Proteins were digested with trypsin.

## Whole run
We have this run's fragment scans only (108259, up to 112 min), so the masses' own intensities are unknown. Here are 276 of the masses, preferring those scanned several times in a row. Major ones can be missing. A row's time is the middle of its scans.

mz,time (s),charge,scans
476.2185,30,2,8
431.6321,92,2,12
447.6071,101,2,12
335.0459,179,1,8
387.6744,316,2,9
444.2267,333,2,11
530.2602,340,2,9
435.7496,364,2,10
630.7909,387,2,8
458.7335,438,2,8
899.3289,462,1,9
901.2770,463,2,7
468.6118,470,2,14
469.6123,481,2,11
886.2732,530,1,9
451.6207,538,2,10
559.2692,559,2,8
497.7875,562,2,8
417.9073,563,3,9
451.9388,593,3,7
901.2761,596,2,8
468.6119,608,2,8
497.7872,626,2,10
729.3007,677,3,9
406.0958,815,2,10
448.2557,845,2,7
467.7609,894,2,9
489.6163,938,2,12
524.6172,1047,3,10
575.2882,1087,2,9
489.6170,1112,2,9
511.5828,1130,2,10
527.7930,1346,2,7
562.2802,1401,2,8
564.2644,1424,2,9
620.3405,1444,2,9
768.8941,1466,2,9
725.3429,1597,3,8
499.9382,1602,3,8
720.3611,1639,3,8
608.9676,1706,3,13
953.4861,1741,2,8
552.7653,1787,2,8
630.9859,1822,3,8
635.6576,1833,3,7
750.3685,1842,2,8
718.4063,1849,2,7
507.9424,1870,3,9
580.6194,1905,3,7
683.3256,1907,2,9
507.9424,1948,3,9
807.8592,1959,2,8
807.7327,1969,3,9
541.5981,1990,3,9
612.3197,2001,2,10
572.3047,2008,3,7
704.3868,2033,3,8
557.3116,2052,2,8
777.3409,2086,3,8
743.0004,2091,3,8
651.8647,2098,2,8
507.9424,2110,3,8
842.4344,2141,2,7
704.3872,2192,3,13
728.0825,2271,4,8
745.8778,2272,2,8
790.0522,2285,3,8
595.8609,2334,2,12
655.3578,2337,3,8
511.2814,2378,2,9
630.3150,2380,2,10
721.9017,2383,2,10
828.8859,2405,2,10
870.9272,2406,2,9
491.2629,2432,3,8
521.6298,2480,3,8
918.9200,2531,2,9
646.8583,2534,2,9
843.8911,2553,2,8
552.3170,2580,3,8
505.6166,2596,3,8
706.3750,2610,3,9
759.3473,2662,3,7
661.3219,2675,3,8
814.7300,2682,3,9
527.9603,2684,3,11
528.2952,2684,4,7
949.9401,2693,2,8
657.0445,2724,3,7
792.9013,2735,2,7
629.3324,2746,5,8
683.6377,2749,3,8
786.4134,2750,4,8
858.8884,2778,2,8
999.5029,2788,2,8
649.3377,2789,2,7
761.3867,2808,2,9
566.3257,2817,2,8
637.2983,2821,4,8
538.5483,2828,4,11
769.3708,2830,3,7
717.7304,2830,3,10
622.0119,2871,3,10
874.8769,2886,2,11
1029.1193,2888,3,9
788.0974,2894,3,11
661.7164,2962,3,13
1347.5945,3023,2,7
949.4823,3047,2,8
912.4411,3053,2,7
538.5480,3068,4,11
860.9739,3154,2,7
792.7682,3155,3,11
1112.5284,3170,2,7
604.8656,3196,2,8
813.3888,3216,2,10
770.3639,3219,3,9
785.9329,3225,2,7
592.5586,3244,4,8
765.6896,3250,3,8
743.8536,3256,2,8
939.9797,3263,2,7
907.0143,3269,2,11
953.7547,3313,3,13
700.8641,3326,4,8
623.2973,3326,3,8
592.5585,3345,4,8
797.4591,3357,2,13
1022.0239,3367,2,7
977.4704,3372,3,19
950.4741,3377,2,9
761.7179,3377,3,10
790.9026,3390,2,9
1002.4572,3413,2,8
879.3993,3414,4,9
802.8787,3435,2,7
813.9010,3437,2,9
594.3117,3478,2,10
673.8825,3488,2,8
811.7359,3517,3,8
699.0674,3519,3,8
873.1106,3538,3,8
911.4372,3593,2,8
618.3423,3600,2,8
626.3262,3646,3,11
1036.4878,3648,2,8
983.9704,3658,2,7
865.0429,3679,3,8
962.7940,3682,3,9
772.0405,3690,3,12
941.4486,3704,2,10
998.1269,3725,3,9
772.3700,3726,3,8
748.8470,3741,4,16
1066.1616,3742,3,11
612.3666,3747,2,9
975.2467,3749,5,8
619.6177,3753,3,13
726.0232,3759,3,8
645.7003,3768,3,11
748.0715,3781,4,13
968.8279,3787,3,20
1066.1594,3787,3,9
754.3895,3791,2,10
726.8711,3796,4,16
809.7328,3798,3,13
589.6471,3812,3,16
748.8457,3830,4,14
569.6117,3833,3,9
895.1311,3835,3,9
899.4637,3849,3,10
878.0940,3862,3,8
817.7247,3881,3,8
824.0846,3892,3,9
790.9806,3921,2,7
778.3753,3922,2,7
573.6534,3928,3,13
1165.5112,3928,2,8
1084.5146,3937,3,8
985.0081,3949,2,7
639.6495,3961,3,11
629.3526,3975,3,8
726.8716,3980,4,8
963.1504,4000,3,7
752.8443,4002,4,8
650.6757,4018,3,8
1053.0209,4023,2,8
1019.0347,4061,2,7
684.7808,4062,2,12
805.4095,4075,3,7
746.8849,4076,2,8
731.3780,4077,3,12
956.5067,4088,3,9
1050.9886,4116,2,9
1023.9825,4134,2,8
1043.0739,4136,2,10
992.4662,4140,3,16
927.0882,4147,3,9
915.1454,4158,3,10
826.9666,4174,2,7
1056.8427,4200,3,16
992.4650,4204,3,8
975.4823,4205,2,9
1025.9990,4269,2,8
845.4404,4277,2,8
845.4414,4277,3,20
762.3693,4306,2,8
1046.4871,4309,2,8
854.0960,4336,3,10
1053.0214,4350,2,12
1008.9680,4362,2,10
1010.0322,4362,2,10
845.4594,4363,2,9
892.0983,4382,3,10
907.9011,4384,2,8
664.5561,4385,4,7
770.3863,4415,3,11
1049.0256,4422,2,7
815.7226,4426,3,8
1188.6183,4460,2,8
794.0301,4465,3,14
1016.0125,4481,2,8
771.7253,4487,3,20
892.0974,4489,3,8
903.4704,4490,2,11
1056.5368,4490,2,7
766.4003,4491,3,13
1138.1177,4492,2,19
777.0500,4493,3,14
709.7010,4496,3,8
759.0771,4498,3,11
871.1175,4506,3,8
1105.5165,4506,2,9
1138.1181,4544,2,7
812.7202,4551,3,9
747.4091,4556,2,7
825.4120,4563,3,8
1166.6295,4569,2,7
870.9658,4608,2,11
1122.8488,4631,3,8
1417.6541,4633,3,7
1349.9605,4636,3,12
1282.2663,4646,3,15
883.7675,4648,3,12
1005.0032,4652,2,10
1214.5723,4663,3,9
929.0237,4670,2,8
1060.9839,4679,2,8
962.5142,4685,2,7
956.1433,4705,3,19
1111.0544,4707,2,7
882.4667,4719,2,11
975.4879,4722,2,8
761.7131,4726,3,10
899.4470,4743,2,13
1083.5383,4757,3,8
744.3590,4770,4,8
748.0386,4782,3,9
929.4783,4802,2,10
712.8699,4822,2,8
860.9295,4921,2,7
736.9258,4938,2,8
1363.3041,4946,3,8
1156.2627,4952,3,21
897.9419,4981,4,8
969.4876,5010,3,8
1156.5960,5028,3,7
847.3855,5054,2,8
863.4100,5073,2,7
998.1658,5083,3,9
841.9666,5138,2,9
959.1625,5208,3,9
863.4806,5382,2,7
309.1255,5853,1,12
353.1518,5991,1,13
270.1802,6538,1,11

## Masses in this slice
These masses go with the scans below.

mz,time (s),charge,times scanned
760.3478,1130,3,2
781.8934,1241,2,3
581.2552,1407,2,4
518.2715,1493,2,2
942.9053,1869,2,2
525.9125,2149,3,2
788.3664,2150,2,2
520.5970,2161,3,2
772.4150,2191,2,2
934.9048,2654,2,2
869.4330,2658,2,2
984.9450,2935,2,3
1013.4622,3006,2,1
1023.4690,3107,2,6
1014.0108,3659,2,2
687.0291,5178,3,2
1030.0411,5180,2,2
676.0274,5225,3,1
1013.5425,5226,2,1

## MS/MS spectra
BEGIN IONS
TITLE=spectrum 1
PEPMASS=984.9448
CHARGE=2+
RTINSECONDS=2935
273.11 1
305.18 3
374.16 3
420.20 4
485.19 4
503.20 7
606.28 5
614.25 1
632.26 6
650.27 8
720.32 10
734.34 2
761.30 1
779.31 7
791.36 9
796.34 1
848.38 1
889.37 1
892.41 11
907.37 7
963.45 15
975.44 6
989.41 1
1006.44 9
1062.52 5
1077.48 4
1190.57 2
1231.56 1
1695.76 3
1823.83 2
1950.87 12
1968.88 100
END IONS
Assigned peaks:
1968.88,prec
963.45,y9
892.41,y8
720.32,y6
791.36,y7
1006.44,b9
650.27,b6
503.20,b5
779.31,b7
907.37,b8
632.26,b6-H2O
1062.52,y10
606.28,y5
420.20,y4
485.19,b5-H2O
1077.48,b10
305.18,y3
374.16,b4
1190.57,y11
273.11,b3
1231.56,b12-H2O
989.41,b9-NH3
761.30,b7-H2O
889.37,b8-H2O
Putative peptide: SGQTEFEQVATANWDSAK 0.99

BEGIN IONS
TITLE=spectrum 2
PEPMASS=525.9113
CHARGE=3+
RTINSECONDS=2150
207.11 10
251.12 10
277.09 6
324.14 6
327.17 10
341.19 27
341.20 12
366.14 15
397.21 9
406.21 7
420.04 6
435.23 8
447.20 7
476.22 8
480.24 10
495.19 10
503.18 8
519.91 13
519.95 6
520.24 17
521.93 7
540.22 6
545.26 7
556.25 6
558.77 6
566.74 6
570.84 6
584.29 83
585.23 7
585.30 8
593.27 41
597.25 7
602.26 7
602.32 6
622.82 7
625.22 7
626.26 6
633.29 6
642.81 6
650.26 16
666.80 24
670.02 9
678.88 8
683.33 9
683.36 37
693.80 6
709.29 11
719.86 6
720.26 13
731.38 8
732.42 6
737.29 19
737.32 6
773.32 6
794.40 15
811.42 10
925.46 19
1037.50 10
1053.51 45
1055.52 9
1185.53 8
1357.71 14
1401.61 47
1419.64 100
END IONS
Assigned peaks:
1419.64,y12
584.29,y5
1401.61,y12-H2O
593.27,y10++
683.36,y6
341.19,y3
666.80,y11++
925.46,y8
520.24,prec-NH3+++
794.40,y7-NH3
519.91,prec-H2O+++
495.19,SFME internal
811.42,y7
503.18,MENQ internal
1185.53,y10
406.21,y7++
324.14,WH internal
Putative peptide: GVSFMENQVGWHGK 0.99

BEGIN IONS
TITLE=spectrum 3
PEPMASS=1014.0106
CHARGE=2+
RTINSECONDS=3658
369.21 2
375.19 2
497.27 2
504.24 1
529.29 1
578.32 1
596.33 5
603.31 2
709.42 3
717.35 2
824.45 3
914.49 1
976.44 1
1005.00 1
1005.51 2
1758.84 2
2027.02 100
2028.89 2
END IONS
Assigned peaks:
2027.02,prec
596.33,b6
824.45,b8
709.42,b7
1005.51,prec-NH3++
717.35,y6
375.19,y3
497.27,b5
603.31,y5
369.21,b4
976.44,y8
504.24,y4
1005.00,prec-H2O++
578.32,b6-H2O
Putative peptide: APVTQVLDGGLC[Carbamidomethyl]VNVEEAR 0.99

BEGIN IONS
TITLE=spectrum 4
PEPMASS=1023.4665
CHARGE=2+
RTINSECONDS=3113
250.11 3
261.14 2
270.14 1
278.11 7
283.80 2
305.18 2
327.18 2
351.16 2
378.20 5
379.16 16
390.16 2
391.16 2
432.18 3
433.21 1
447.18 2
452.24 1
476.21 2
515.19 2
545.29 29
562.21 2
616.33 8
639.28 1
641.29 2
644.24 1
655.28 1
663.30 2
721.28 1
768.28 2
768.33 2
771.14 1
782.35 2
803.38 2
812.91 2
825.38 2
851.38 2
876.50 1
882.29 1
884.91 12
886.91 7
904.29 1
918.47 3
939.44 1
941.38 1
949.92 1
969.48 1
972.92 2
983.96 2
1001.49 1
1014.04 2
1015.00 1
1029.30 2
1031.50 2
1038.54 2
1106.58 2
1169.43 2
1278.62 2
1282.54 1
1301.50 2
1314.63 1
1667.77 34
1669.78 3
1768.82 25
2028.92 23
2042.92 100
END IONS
Assigned peaks:
1667.77,y15
545.29,y5
1768.82,y16
379.16,b3
884.91,y16++
616.33,y6
278.11,b2
250.11,a2
476.21,b4
1278.62,y12
1106.58,y10
390.16,PYE internal
768.33,b6
825.38,y15-H2O++
639.28,b5
876.50,y8
Putative peptide: NYTPYEGDETFLAPATEK 0.99

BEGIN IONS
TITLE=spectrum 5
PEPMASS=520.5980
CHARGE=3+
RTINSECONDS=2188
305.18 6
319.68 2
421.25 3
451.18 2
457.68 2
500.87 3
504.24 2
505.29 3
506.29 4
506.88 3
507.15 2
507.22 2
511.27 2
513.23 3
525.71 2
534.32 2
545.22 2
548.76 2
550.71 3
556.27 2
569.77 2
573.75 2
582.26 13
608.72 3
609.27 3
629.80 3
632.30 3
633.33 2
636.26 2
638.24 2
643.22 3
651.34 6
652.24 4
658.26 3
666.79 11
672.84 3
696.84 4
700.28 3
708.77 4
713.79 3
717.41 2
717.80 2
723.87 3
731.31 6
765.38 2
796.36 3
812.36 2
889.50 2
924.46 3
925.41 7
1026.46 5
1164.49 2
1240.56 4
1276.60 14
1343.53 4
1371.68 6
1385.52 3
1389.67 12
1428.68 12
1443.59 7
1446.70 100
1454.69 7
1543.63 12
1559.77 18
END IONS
Assigned peaks:
1446.70,y13
1559.77,prec
1276.60,y11
582.26,y10++
1389.67,y12
1428.68,y13-H2O
925.41,y8
305.18,y3
1371.68,y12-H2O
1026.46,y9
505.29,y5
421.25,GLLH internal
924.46,b8
796.36,y7
629.80,y11-H2O++
573.75,y10-NH3++
569.77,b10-H2O++
Putative peptide: LGLLHTEC[Carbamidomethyl]MTVTGK 0.99

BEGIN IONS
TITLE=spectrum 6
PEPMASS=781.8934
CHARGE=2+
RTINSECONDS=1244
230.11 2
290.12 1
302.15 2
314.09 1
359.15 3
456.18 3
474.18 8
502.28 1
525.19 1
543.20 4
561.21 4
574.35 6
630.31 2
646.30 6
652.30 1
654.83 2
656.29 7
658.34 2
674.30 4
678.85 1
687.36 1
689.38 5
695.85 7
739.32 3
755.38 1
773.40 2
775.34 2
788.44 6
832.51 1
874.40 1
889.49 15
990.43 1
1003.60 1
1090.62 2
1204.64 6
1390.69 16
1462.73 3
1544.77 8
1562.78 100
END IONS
Assigned peaks:
1562.78,prec
1390.69,y13
889.49,y8
474.18,b5
656.29,b7-H2O
695.85,y13++
1204.64,y11
788.44,y7
646.30,a7
574.35,y5
689.38,y6
674.30,b7
543.20,b6-H2O
561.21,b6
359.15,b4
230.11,b3
775.34,b8
658.34,y12-H2O++
652.30,b13++
874.40,b9
Putative peptide: TAGEDSITVDGKEIK 0.99

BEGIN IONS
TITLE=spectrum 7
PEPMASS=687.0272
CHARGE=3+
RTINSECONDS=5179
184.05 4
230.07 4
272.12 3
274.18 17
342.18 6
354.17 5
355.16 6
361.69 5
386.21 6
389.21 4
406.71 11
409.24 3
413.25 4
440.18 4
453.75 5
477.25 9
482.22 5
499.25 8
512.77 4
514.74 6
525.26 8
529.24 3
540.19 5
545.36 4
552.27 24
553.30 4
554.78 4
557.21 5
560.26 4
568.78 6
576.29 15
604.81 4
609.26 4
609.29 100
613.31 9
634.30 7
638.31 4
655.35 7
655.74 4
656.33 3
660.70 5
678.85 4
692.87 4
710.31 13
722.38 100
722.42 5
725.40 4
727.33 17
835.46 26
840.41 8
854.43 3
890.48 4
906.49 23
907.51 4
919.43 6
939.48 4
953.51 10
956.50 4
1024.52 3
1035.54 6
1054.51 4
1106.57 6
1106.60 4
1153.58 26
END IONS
Assigned peaks:
722.38,y6
609.29,y5
1153.58,b11
835.46,y7
552.27,y4
906.49,y8
274.18,y2
727.33,b7
710.31,b7-NH3
953.51,b9
840.41,b8
499.25,b5
1106.57,y10
1035.54,y9
453.75,y8++
482.22,b5-NH3
361.69,y6++
389.21,y3
230.07,DN internal
1024.52,b10
272.12,AEA internal
409.24,y7-H2O++
Putative peptide: AVDNVNNIIAEAIIGYDVR 0.99

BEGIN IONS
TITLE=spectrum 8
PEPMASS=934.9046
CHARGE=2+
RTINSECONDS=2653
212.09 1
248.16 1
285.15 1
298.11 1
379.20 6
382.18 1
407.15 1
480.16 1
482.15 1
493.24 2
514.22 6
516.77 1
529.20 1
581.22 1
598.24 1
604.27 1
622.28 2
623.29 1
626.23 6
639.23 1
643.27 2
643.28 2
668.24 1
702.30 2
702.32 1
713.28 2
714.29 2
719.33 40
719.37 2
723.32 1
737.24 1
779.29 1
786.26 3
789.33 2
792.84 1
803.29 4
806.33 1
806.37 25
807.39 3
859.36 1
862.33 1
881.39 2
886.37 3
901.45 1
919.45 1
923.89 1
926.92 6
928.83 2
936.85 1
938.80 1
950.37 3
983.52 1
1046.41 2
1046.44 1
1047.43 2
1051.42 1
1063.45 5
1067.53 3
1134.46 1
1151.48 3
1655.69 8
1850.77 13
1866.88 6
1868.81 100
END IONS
Assigned peaks:
1868.81,prec
719.33,y6
806.37,y7
1655.69,y14
514.22,b5
379.20,y3
626.23,b6-NH3
1063.45,b9
803.29,b7
786.26,b7-NH3
950.37,b8
643.27,b6
622.28,y5
789.33,y7-NH3
493.24,y4
285.15,b3
901.45,y8-H2O
919.45,y8
382.18,b4-NH3
604.27,y5-H2O
1046.44,b9-NH3
702.32,y6-NH3
792.84,y13++
248.16,y2
Putative peptide: VNANDEC[Carbamidomethyl]FLSPENMTK 0.99

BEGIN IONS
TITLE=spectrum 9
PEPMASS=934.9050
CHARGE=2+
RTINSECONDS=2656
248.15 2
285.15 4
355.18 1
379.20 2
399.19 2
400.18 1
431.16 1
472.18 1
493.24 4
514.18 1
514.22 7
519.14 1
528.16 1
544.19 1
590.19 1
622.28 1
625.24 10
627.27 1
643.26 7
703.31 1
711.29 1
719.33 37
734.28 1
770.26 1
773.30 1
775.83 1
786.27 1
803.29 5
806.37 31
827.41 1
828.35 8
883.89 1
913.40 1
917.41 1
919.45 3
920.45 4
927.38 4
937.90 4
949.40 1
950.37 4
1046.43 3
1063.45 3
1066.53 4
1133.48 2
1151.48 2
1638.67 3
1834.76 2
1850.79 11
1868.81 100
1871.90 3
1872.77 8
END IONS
Same precursor as scan 8 and at about the same time. Shared peaks include scan 8's b8, b9, y3, y4, y5, y6, y7 and y8.
Assigned peaks:
1868.81,prec
719.33,y6
806.37,y7
625.24,b6-H2O
828.35,y14++
514.22,b5
643.26,b6
803.29,b7
950.37,b8
493.24,y4
1066.53,y9
285.15,b3
919.45,y8
1063.45,b9
1638.67,y14-NH3
1046.43,b9-NH3
399.19,b4
379.20,y3
786.27,b7-NH3
622.28,y5
472.18,PENM internal
Putative peptide: VNANDEC[Carbamidomethyl]FLSPENMTK 0.99

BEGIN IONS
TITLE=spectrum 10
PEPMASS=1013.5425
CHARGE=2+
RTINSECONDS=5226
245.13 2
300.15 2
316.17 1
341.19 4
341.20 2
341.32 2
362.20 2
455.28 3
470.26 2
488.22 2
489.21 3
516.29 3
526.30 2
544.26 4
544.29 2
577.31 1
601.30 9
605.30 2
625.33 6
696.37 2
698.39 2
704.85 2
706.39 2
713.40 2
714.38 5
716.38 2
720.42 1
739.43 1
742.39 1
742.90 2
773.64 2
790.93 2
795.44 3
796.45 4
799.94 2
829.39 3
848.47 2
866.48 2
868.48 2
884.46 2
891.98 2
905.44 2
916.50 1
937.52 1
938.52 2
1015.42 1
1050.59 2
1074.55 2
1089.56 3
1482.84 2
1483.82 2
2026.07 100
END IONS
Assigned peaks:
2026.07,prec
601.30,b6
625.33,y6
714.38,b7
341.19,y3
1089.56,b10
795.44,y8
544.29,b5
866.48,y9
696.37,b7-H2O
713.40,y14++
1050.59,y11
316.17,b3
937.52,y10
Putative peptide: MIADLGIDFLAAGIGNIHGK 0.99

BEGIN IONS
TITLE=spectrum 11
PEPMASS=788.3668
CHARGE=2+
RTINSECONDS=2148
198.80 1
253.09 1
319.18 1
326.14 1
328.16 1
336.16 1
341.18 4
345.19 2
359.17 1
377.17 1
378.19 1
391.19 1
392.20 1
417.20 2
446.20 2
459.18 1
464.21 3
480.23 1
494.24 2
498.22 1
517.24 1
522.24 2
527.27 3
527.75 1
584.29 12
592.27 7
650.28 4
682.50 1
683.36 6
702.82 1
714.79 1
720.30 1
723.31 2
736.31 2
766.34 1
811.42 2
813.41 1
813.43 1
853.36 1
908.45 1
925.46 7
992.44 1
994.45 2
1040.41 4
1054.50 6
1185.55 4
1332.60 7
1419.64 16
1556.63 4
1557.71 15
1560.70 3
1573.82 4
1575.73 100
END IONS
Same neutral mass as scan 2, at another charge and at about the same time. Recurring here: scan 2's y5, y6, y7, y8, y10 and y12.
Assigned peaks:
1575.73,prec
1419.64,y12
584.29,y5
925.46,y8
1332.60,y11
683.36,y6
1054.50,y9
1185.55,y10
527.27,y4
811.42,y7
522.24,b5
494.24,a5
527.75,y9++
992.44,b9
480.23,VGWH internal
Putative peptide: GVSFMENQVGWHGK 0.99

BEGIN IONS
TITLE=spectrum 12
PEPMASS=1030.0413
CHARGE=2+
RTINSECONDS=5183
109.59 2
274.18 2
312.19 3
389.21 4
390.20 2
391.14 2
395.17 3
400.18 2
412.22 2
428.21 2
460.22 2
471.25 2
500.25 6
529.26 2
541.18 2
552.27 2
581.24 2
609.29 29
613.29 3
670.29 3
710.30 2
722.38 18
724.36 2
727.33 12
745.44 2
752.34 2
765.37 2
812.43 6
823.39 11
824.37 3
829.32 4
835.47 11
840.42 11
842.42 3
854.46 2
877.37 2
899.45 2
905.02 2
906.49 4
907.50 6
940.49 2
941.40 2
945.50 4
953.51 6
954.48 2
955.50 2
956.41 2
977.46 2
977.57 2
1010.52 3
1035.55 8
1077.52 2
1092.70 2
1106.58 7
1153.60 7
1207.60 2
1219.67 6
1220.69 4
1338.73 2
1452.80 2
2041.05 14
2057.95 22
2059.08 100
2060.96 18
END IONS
The same neutral mass as scan 7, at another charge and at about the same time. Shared peaks include scan 7's y2, y3, y5, y6, y7, y8, y9 and y10.
Assigned peaks:
2059.08,prec
609.29,y5
722.38,y6
727.33,b7
835.47,y7
823.39,b8-NH3
840.42,b8
1035.55,y9
1106.58,y10
1153.60,b11
953.51,b9
812.43,a8
1219.67,y11
389.21,y3
906.49,y8
613.29,b6
710.30,b7-NH3
1207.60,b12-NH3
400.18,b4
274.18,y2
Putative peptide: AVDNVNNIIAEAIIGYDVR 0.99

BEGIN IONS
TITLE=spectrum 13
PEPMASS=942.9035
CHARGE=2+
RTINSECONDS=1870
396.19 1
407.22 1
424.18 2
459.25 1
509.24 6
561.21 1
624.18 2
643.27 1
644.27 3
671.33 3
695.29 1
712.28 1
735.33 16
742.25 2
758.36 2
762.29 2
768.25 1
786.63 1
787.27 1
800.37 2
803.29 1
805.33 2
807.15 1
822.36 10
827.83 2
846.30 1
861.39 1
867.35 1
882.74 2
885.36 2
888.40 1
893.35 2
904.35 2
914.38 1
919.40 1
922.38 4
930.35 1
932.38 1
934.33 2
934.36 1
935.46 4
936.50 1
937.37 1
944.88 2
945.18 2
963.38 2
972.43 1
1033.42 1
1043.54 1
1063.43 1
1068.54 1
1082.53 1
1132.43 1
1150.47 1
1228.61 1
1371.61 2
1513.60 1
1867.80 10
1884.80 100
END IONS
Relative to scan 9, this peptide measures about 16.00 Da heavier. Recurring here: scan 9's b6 and b7. Shifted by that mass: scan 9's y4 to 509.24, y6 to 735.33, y7 to 822.36, y8 to 935.46, y9 to 1082.53.
Assigned peaks:
1884.80,prec
735.33,y6
822.36,y7
509.24,y4
935.46,y8
671.33,y6-CH4SO
758.36,y7-CH4SO
805.33,y7-NH3
1371.61,y11
827.83,y14-NH3++
803.29,b7
643.27,b6
1150.47,b10
1082.53,y9
Putative peptide: VNANDEC[Carbamidomethyl]FLSPENM[Oxidation]TK 0.90

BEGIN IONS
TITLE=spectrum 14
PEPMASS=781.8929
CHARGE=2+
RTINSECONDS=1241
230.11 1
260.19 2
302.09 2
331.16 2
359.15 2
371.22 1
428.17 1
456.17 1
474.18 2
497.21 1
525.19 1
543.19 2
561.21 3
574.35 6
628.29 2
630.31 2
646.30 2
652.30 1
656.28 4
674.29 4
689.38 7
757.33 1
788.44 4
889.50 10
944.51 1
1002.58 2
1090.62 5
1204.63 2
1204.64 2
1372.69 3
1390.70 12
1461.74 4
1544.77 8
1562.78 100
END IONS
The same precursor as scan 6 and at about the same time. The peaks in common include that scan's b7, b13++, y5, y6, y7, y8, y11 and y13.
Assigned peaks:
1562.78,prec
1390.70,y13
889.50,y8
689.38,y6
574.35,y5
1461.74,y14
788.44,y7
674.29,b7
656.28,b7-H2O
1372.69,y13-H2O
561.21,b6
543.19,b6-H2O
474.18,b5
260.19,y2
1002.58,y9
646.30,a7
359.15,b4
331.16,a4
302.09,GED internal
1204.64,y11
757.33,b8-H2O
230.11,b3
456.17,b5-H2O
652.30,b13++
371.22,y3-H2O
Putative peptide: TAGEDSITVDGKEIK 0.99

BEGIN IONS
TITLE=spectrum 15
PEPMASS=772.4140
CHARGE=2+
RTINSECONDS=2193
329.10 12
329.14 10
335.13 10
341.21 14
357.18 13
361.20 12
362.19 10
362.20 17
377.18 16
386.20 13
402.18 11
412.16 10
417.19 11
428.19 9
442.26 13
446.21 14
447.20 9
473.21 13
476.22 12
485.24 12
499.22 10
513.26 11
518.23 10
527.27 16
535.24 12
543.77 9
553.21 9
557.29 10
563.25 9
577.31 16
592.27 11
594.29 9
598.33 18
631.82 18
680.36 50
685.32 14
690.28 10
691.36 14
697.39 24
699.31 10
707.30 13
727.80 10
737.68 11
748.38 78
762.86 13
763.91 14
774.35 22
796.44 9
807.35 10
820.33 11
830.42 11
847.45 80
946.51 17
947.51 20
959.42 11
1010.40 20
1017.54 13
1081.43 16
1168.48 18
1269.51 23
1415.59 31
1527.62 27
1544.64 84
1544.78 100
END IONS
Assigned peaks:
847.45,y8
748.38,y7
680.36,y14++
697.39,b8
947.51,y9 M+1
598.33,b7
946.51,y9
527.27,b6
577.31,y5
341.21,b4
763.91,prec-NH3++
691.36,y6
1017.54,y10
830.42,y8-NH3
796.44,b9
Putative peptide: AIVGEGAVVGNSTELK 0.99
Likely also present: GAFTSAGMDGSSDWR (2+), giving b4 377.18, y3 476.22, b7 592.27, y6 707.30, y9 1010.40, y10 1081.43, y12 1269.51

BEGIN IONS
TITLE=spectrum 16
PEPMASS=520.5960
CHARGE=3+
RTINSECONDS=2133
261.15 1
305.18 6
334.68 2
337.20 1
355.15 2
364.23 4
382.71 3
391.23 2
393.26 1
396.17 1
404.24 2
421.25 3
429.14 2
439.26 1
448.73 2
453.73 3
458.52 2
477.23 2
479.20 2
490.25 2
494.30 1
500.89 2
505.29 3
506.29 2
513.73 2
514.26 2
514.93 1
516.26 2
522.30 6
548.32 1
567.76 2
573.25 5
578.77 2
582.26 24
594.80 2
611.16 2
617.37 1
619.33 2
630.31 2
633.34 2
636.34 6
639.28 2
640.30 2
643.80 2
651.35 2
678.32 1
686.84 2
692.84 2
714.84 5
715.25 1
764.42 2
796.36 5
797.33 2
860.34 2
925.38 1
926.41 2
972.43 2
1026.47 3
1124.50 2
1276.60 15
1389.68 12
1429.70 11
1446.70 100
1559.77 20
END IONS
The same precursor as scan 5. Recurring here: scan 5's y3, y5, y7, y9, y10++, y11, y12 and y13.
Assigned peaks:
1446.70,y13
582.26,y10++
1559.77,prec
1276.60,y11
1389.68,y12
305.18,y3
636.34,y6
796.36,y7
573.25,y10-H2O++
714.84,y13-H2O++
505.29,y5
1026.47,y9
453.73,b8-H2O++
382.71,b7++
578.77,b10++
764.42,b7
404.24,y4
513.73,y9++
514.93,prec-NH3+++
617.37,b6-H2O
Putative peptide: LGLLHTEC[Carbamidomethyl]MTVTGK 0.99

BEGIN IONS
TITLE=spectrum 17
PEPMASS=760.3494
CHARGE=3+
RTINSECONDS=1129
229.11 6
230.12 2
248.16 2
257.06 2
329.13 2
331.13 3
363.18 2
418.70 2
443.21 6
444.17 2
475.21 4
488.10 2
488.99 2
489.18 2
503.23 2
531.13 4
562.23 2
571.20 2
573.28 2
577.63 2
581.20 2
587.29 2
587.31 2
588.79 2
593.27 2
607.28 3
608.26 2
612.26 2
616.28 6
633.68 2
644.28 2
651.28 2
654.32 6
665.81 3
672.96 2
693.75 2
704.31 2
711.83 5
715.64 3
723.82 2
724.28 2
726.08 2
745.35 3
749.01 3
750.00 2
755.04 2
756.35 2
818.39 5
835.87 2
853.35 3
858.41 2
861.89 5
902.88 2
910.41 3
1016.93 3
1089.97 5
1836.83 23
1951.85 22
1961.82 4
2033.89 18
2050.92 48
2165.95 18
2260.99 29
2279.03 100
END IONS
Assigned peaks: no assignments
Putative peptide: unknown

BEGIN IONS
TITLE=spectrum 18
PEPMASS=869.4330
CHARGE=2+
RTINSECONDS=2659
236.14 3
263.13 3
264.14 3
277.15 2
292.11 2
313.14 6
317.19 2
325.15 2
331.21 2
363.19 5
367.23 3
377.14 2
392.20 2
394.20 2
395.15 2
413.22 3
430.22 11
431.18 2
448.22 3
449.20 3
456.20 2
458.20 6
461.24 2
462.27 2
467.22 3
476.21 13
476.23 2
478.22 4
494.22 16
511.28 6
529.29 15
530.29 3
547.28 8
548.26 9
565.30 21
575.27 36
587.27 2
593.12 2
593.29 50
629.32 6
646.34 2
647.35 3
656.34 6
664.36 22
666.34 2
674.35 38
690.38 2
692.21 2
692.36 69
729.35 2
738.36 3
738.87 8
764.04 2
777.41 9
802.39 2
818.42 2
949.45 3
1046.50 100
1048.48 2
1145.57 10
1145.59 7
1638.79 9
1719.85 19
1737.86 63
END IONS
Assigned peaks:
1046.50,y10
692.36,b7
1737.86,prec
593.29,b6
674.35,b7-H2O
575.27,b6-H2O
664.36,a7
565.30,a6
494.22,b5
476.21,b5-H2O
777.41,y7
1638.79,y16
1145.59,y11
363.19,y3
478.22,y4
949.45,y9
738.36,y15++
690.38,y6
666.34,y13++
729.35,y15-H2O++
1048.48,b11
395.15,YSGS internal
Putative peptide: VYSGSVVPGDSVLDSTR 0.99

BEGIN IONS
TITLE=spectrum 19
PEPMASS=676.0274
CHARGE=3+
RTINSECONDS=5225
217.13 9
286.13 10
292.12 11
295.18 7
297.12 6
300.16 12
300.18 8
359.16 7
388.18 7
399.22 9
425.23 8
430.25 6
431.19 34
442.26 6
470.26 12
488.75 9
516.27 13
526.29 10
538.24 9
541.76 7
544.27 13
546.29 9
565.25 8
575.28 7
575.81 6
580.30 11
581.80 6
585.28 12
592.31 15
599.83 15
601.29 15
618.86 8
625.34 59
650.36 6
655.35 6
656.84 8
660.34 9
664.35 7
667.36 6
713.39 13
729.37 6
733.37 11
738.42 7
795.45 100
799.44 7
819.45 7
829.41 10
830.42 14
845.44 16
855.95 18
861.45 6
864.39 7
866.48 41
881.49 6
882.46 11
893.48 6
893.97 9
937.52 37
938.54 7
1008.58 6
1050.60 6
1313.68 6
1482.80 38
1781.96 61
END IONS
The same neutral mass as scan 10, at another charge and at about the same time. Recurring here: scan 10's b5, b6, y6, y8, y9, y10, y11 and y14++.
Assigned peaks:
795.45,y8
1781.96,y18
625.34,y6
866.48,y9
1482.80,y15
937.52,y10
431.19,b4
855.95,y17++
601.29,b6
544.27,b5
713.39,y14++
882.46,y18-H2O++
286.13,DLG internal
829.41,b8
217.13,a2
425.23,y9-NH3++
656.84,y13++
738.42,y7
1050.60,y11
Putative peptide: MIADLGIDFLAAGIGNIHGK 0.99

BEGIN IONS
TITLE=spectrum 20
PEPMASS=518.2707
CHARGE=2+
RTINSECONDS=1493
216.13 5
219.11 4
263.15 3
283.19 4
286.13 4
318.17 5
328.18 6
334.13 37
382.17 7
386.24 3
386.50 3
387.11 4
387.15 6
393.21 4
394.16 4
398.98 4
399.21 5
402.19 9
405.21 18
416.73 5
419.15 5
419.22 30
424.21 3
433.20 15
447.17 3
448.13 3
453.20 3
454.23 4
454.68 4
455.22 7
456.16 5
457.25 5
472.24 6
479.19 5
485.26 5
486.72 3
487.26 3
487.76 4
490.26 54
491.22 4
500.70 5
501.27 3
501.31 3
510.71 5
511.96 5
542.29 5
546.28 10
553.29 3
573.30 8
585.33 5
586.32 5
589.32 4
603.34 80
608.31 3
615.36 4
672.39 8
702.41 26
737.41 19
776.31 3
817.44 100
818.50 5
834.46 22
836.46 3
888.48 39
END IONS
Assigned peaks:
817.44,y8
603.34,y6
490.26,y5
888.48,y9
334.13,b3
419.22,y4
702.41,y7
405.21,a4
433.20,b4
546.28,b5
402.19,y4-NH3
328.18,DVL internal
472.24,y5-H2O
585.33,y6-H2O
586.32,y6-NH3
318.17,y3
219.11,b2
Putative peptide: FADVLATGNK 0.99

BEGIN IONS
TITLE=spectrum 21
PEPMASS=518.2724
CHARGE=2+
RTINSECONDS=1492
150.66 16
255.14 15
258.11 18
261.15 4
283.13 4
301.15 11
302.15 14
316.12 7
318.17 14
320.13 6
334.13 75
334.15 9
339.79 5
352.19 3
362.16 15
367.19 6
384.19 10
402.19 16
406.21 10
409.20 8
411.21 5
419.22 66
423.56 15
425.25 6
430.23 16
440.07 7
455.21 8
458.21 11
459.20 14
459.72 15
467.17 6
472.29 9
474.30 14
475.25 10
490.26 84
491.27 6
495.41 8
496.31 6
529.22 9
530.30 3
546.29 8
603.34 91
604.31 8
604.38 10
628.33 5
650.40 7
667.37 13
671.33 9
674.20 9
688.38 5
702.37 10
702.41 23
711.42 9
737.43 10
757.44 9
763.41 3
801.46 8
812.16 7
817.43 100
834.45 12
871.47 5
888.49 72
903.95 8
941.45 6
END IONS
Same precursor as scan 20 and at about the same time. The peaks in common include that scan's b5, y3, y4, y5, y6, y7, y8 and y9.
Assigned peaks:
817.43,y8
603.34,y6
490.26,y5
334.13,b3
888.49,y9
419.22,y4
702.41,y7
402.19,y4-NH3
318.17,y3
301.15,y3-NH3
546.29,b5
316.12,b3-H2O
261.15,y2
Putative peptide: FADVLATGNK 0.99

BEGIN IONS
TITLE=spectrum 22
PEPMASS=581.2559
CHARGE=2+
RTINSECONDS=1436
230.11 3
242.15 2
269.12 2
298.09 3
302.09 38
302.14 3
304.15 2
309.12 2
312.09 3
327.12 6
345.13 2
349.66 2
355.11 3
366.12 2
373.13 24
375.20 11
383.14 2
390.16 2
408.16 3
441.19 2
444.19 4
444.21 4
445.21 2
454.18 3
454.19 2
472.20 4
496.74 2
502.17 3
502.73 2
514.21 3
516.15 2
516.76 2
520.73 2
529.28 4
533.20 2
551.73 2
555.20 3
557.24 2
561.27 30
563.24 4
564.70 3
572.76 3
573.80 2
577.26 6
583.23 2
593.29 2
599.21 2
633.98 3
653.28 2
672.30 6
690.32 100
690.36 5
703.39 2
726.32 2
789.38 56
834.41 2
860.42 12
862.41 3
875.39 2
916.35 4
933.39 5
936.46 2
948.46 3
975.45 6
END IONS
Assigned peaks:
690.32,y5
789.38,y6
302.09,b3
561.27,y4
373.13,b4
860.42,y7
375.20,y3
672.30,y5-H2O
975.45,y8
472.20,b5
583.23,b6-H2O
454.19,b5-H2O
Putative peptide: ADDAVEWAER 0.99

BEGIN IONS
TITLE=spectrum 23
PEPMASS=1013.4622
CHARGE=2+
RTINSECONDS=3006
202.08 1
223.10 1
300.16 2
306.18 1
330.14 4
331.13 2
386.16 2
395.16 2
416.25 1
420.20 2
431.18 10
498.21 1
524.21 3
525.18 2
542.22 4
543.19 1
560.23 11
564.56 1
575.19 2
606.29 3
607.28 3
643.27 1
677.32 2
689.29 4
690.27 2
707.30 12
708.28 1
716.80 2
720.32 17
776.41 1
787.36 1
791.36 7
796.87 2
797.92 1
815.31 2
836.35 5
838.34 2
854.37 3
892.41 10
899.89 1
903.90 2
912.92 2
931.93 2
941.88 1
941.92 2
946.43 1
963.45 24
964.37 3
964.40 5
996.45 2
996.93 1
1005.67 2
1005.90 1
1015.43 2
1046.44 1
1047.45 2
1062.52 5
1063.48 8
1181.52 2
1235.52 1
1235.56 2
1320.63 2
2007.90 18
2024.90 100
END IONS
Against scan 1, this peptide measures about 57.03 Da heavier. The peaks in common include that scan's y4, y5, y6, y7, y8, y9 and y10. Moved by the same mass: that scan's b5 to 560.23, b6 to 707.30, b7 to 836.35, b8 to 964.40, b9 to 1063.48.
Assigned peaks:
963.45,y9
720.32,y6
707.30,b6
560.23,b5
431.18,b4
892.41,y8
1063.48,b9
791.36,y7
836.35,b7
964.40,b8
1062.52,y10
689.29,b6-H2O
542.22,b5-H2O
330.14,b3
606.29,y5
690.27,b6-NH3
420.20,y4
903.90,y16-H2O++
912.92,y16++
1235.56,b11
202.08,b2
1046.44,b9-NH3
946.43,y9-NH3
Putative peptide: [Carbamidomethyl]-SGQTEFEQVATANWDSAK 0.70

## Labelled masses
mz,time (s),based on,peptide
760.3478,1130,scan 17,no label
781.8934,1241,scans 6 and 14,TAGEDSITVDGKEIK
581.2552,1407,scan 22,ADDAVEWAER
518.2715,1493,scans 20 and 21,FADVLATGNK
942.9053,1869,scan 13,VNANDEC[Carbamidomethyl]FLSPENM[Oxidation]TK
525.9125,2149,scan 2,GVSFMENQVGWHGK
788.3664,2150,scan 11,GVSFMENQVGWHGK
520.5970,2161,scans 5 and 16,LGLLHTEC[Carbamidomethyl]MTVTGK
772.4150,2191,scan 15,AIVGEGAVVGNSTELK
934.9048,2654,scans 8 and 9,VNANDEC[Carbamidomethyl]FLSPENMTK
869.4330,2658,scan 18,VYSGSVVPGDSVLDSTR
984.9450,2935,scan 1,SGQTEFEQVATANWDSAK
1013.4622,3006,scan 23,[Carbamidomethyl]-SGQTEFEQVATANWDSAK (uncertain)
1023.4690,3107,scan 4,NYTPYEGDETFLAPATEK
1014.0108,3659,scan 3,APVTQVLDGGLC[Carbamidomethyl]VNVEEAR
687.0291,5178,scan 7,AVDNVNNIIAEAIIGYDVR
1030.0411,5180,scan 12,AVDNVNNIIAEAIIGYDVR
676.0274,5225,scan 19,MIADLGIDFLAAGIGNIHGK
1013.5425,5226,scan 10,MIADLGIDFLAAGIGNIHGK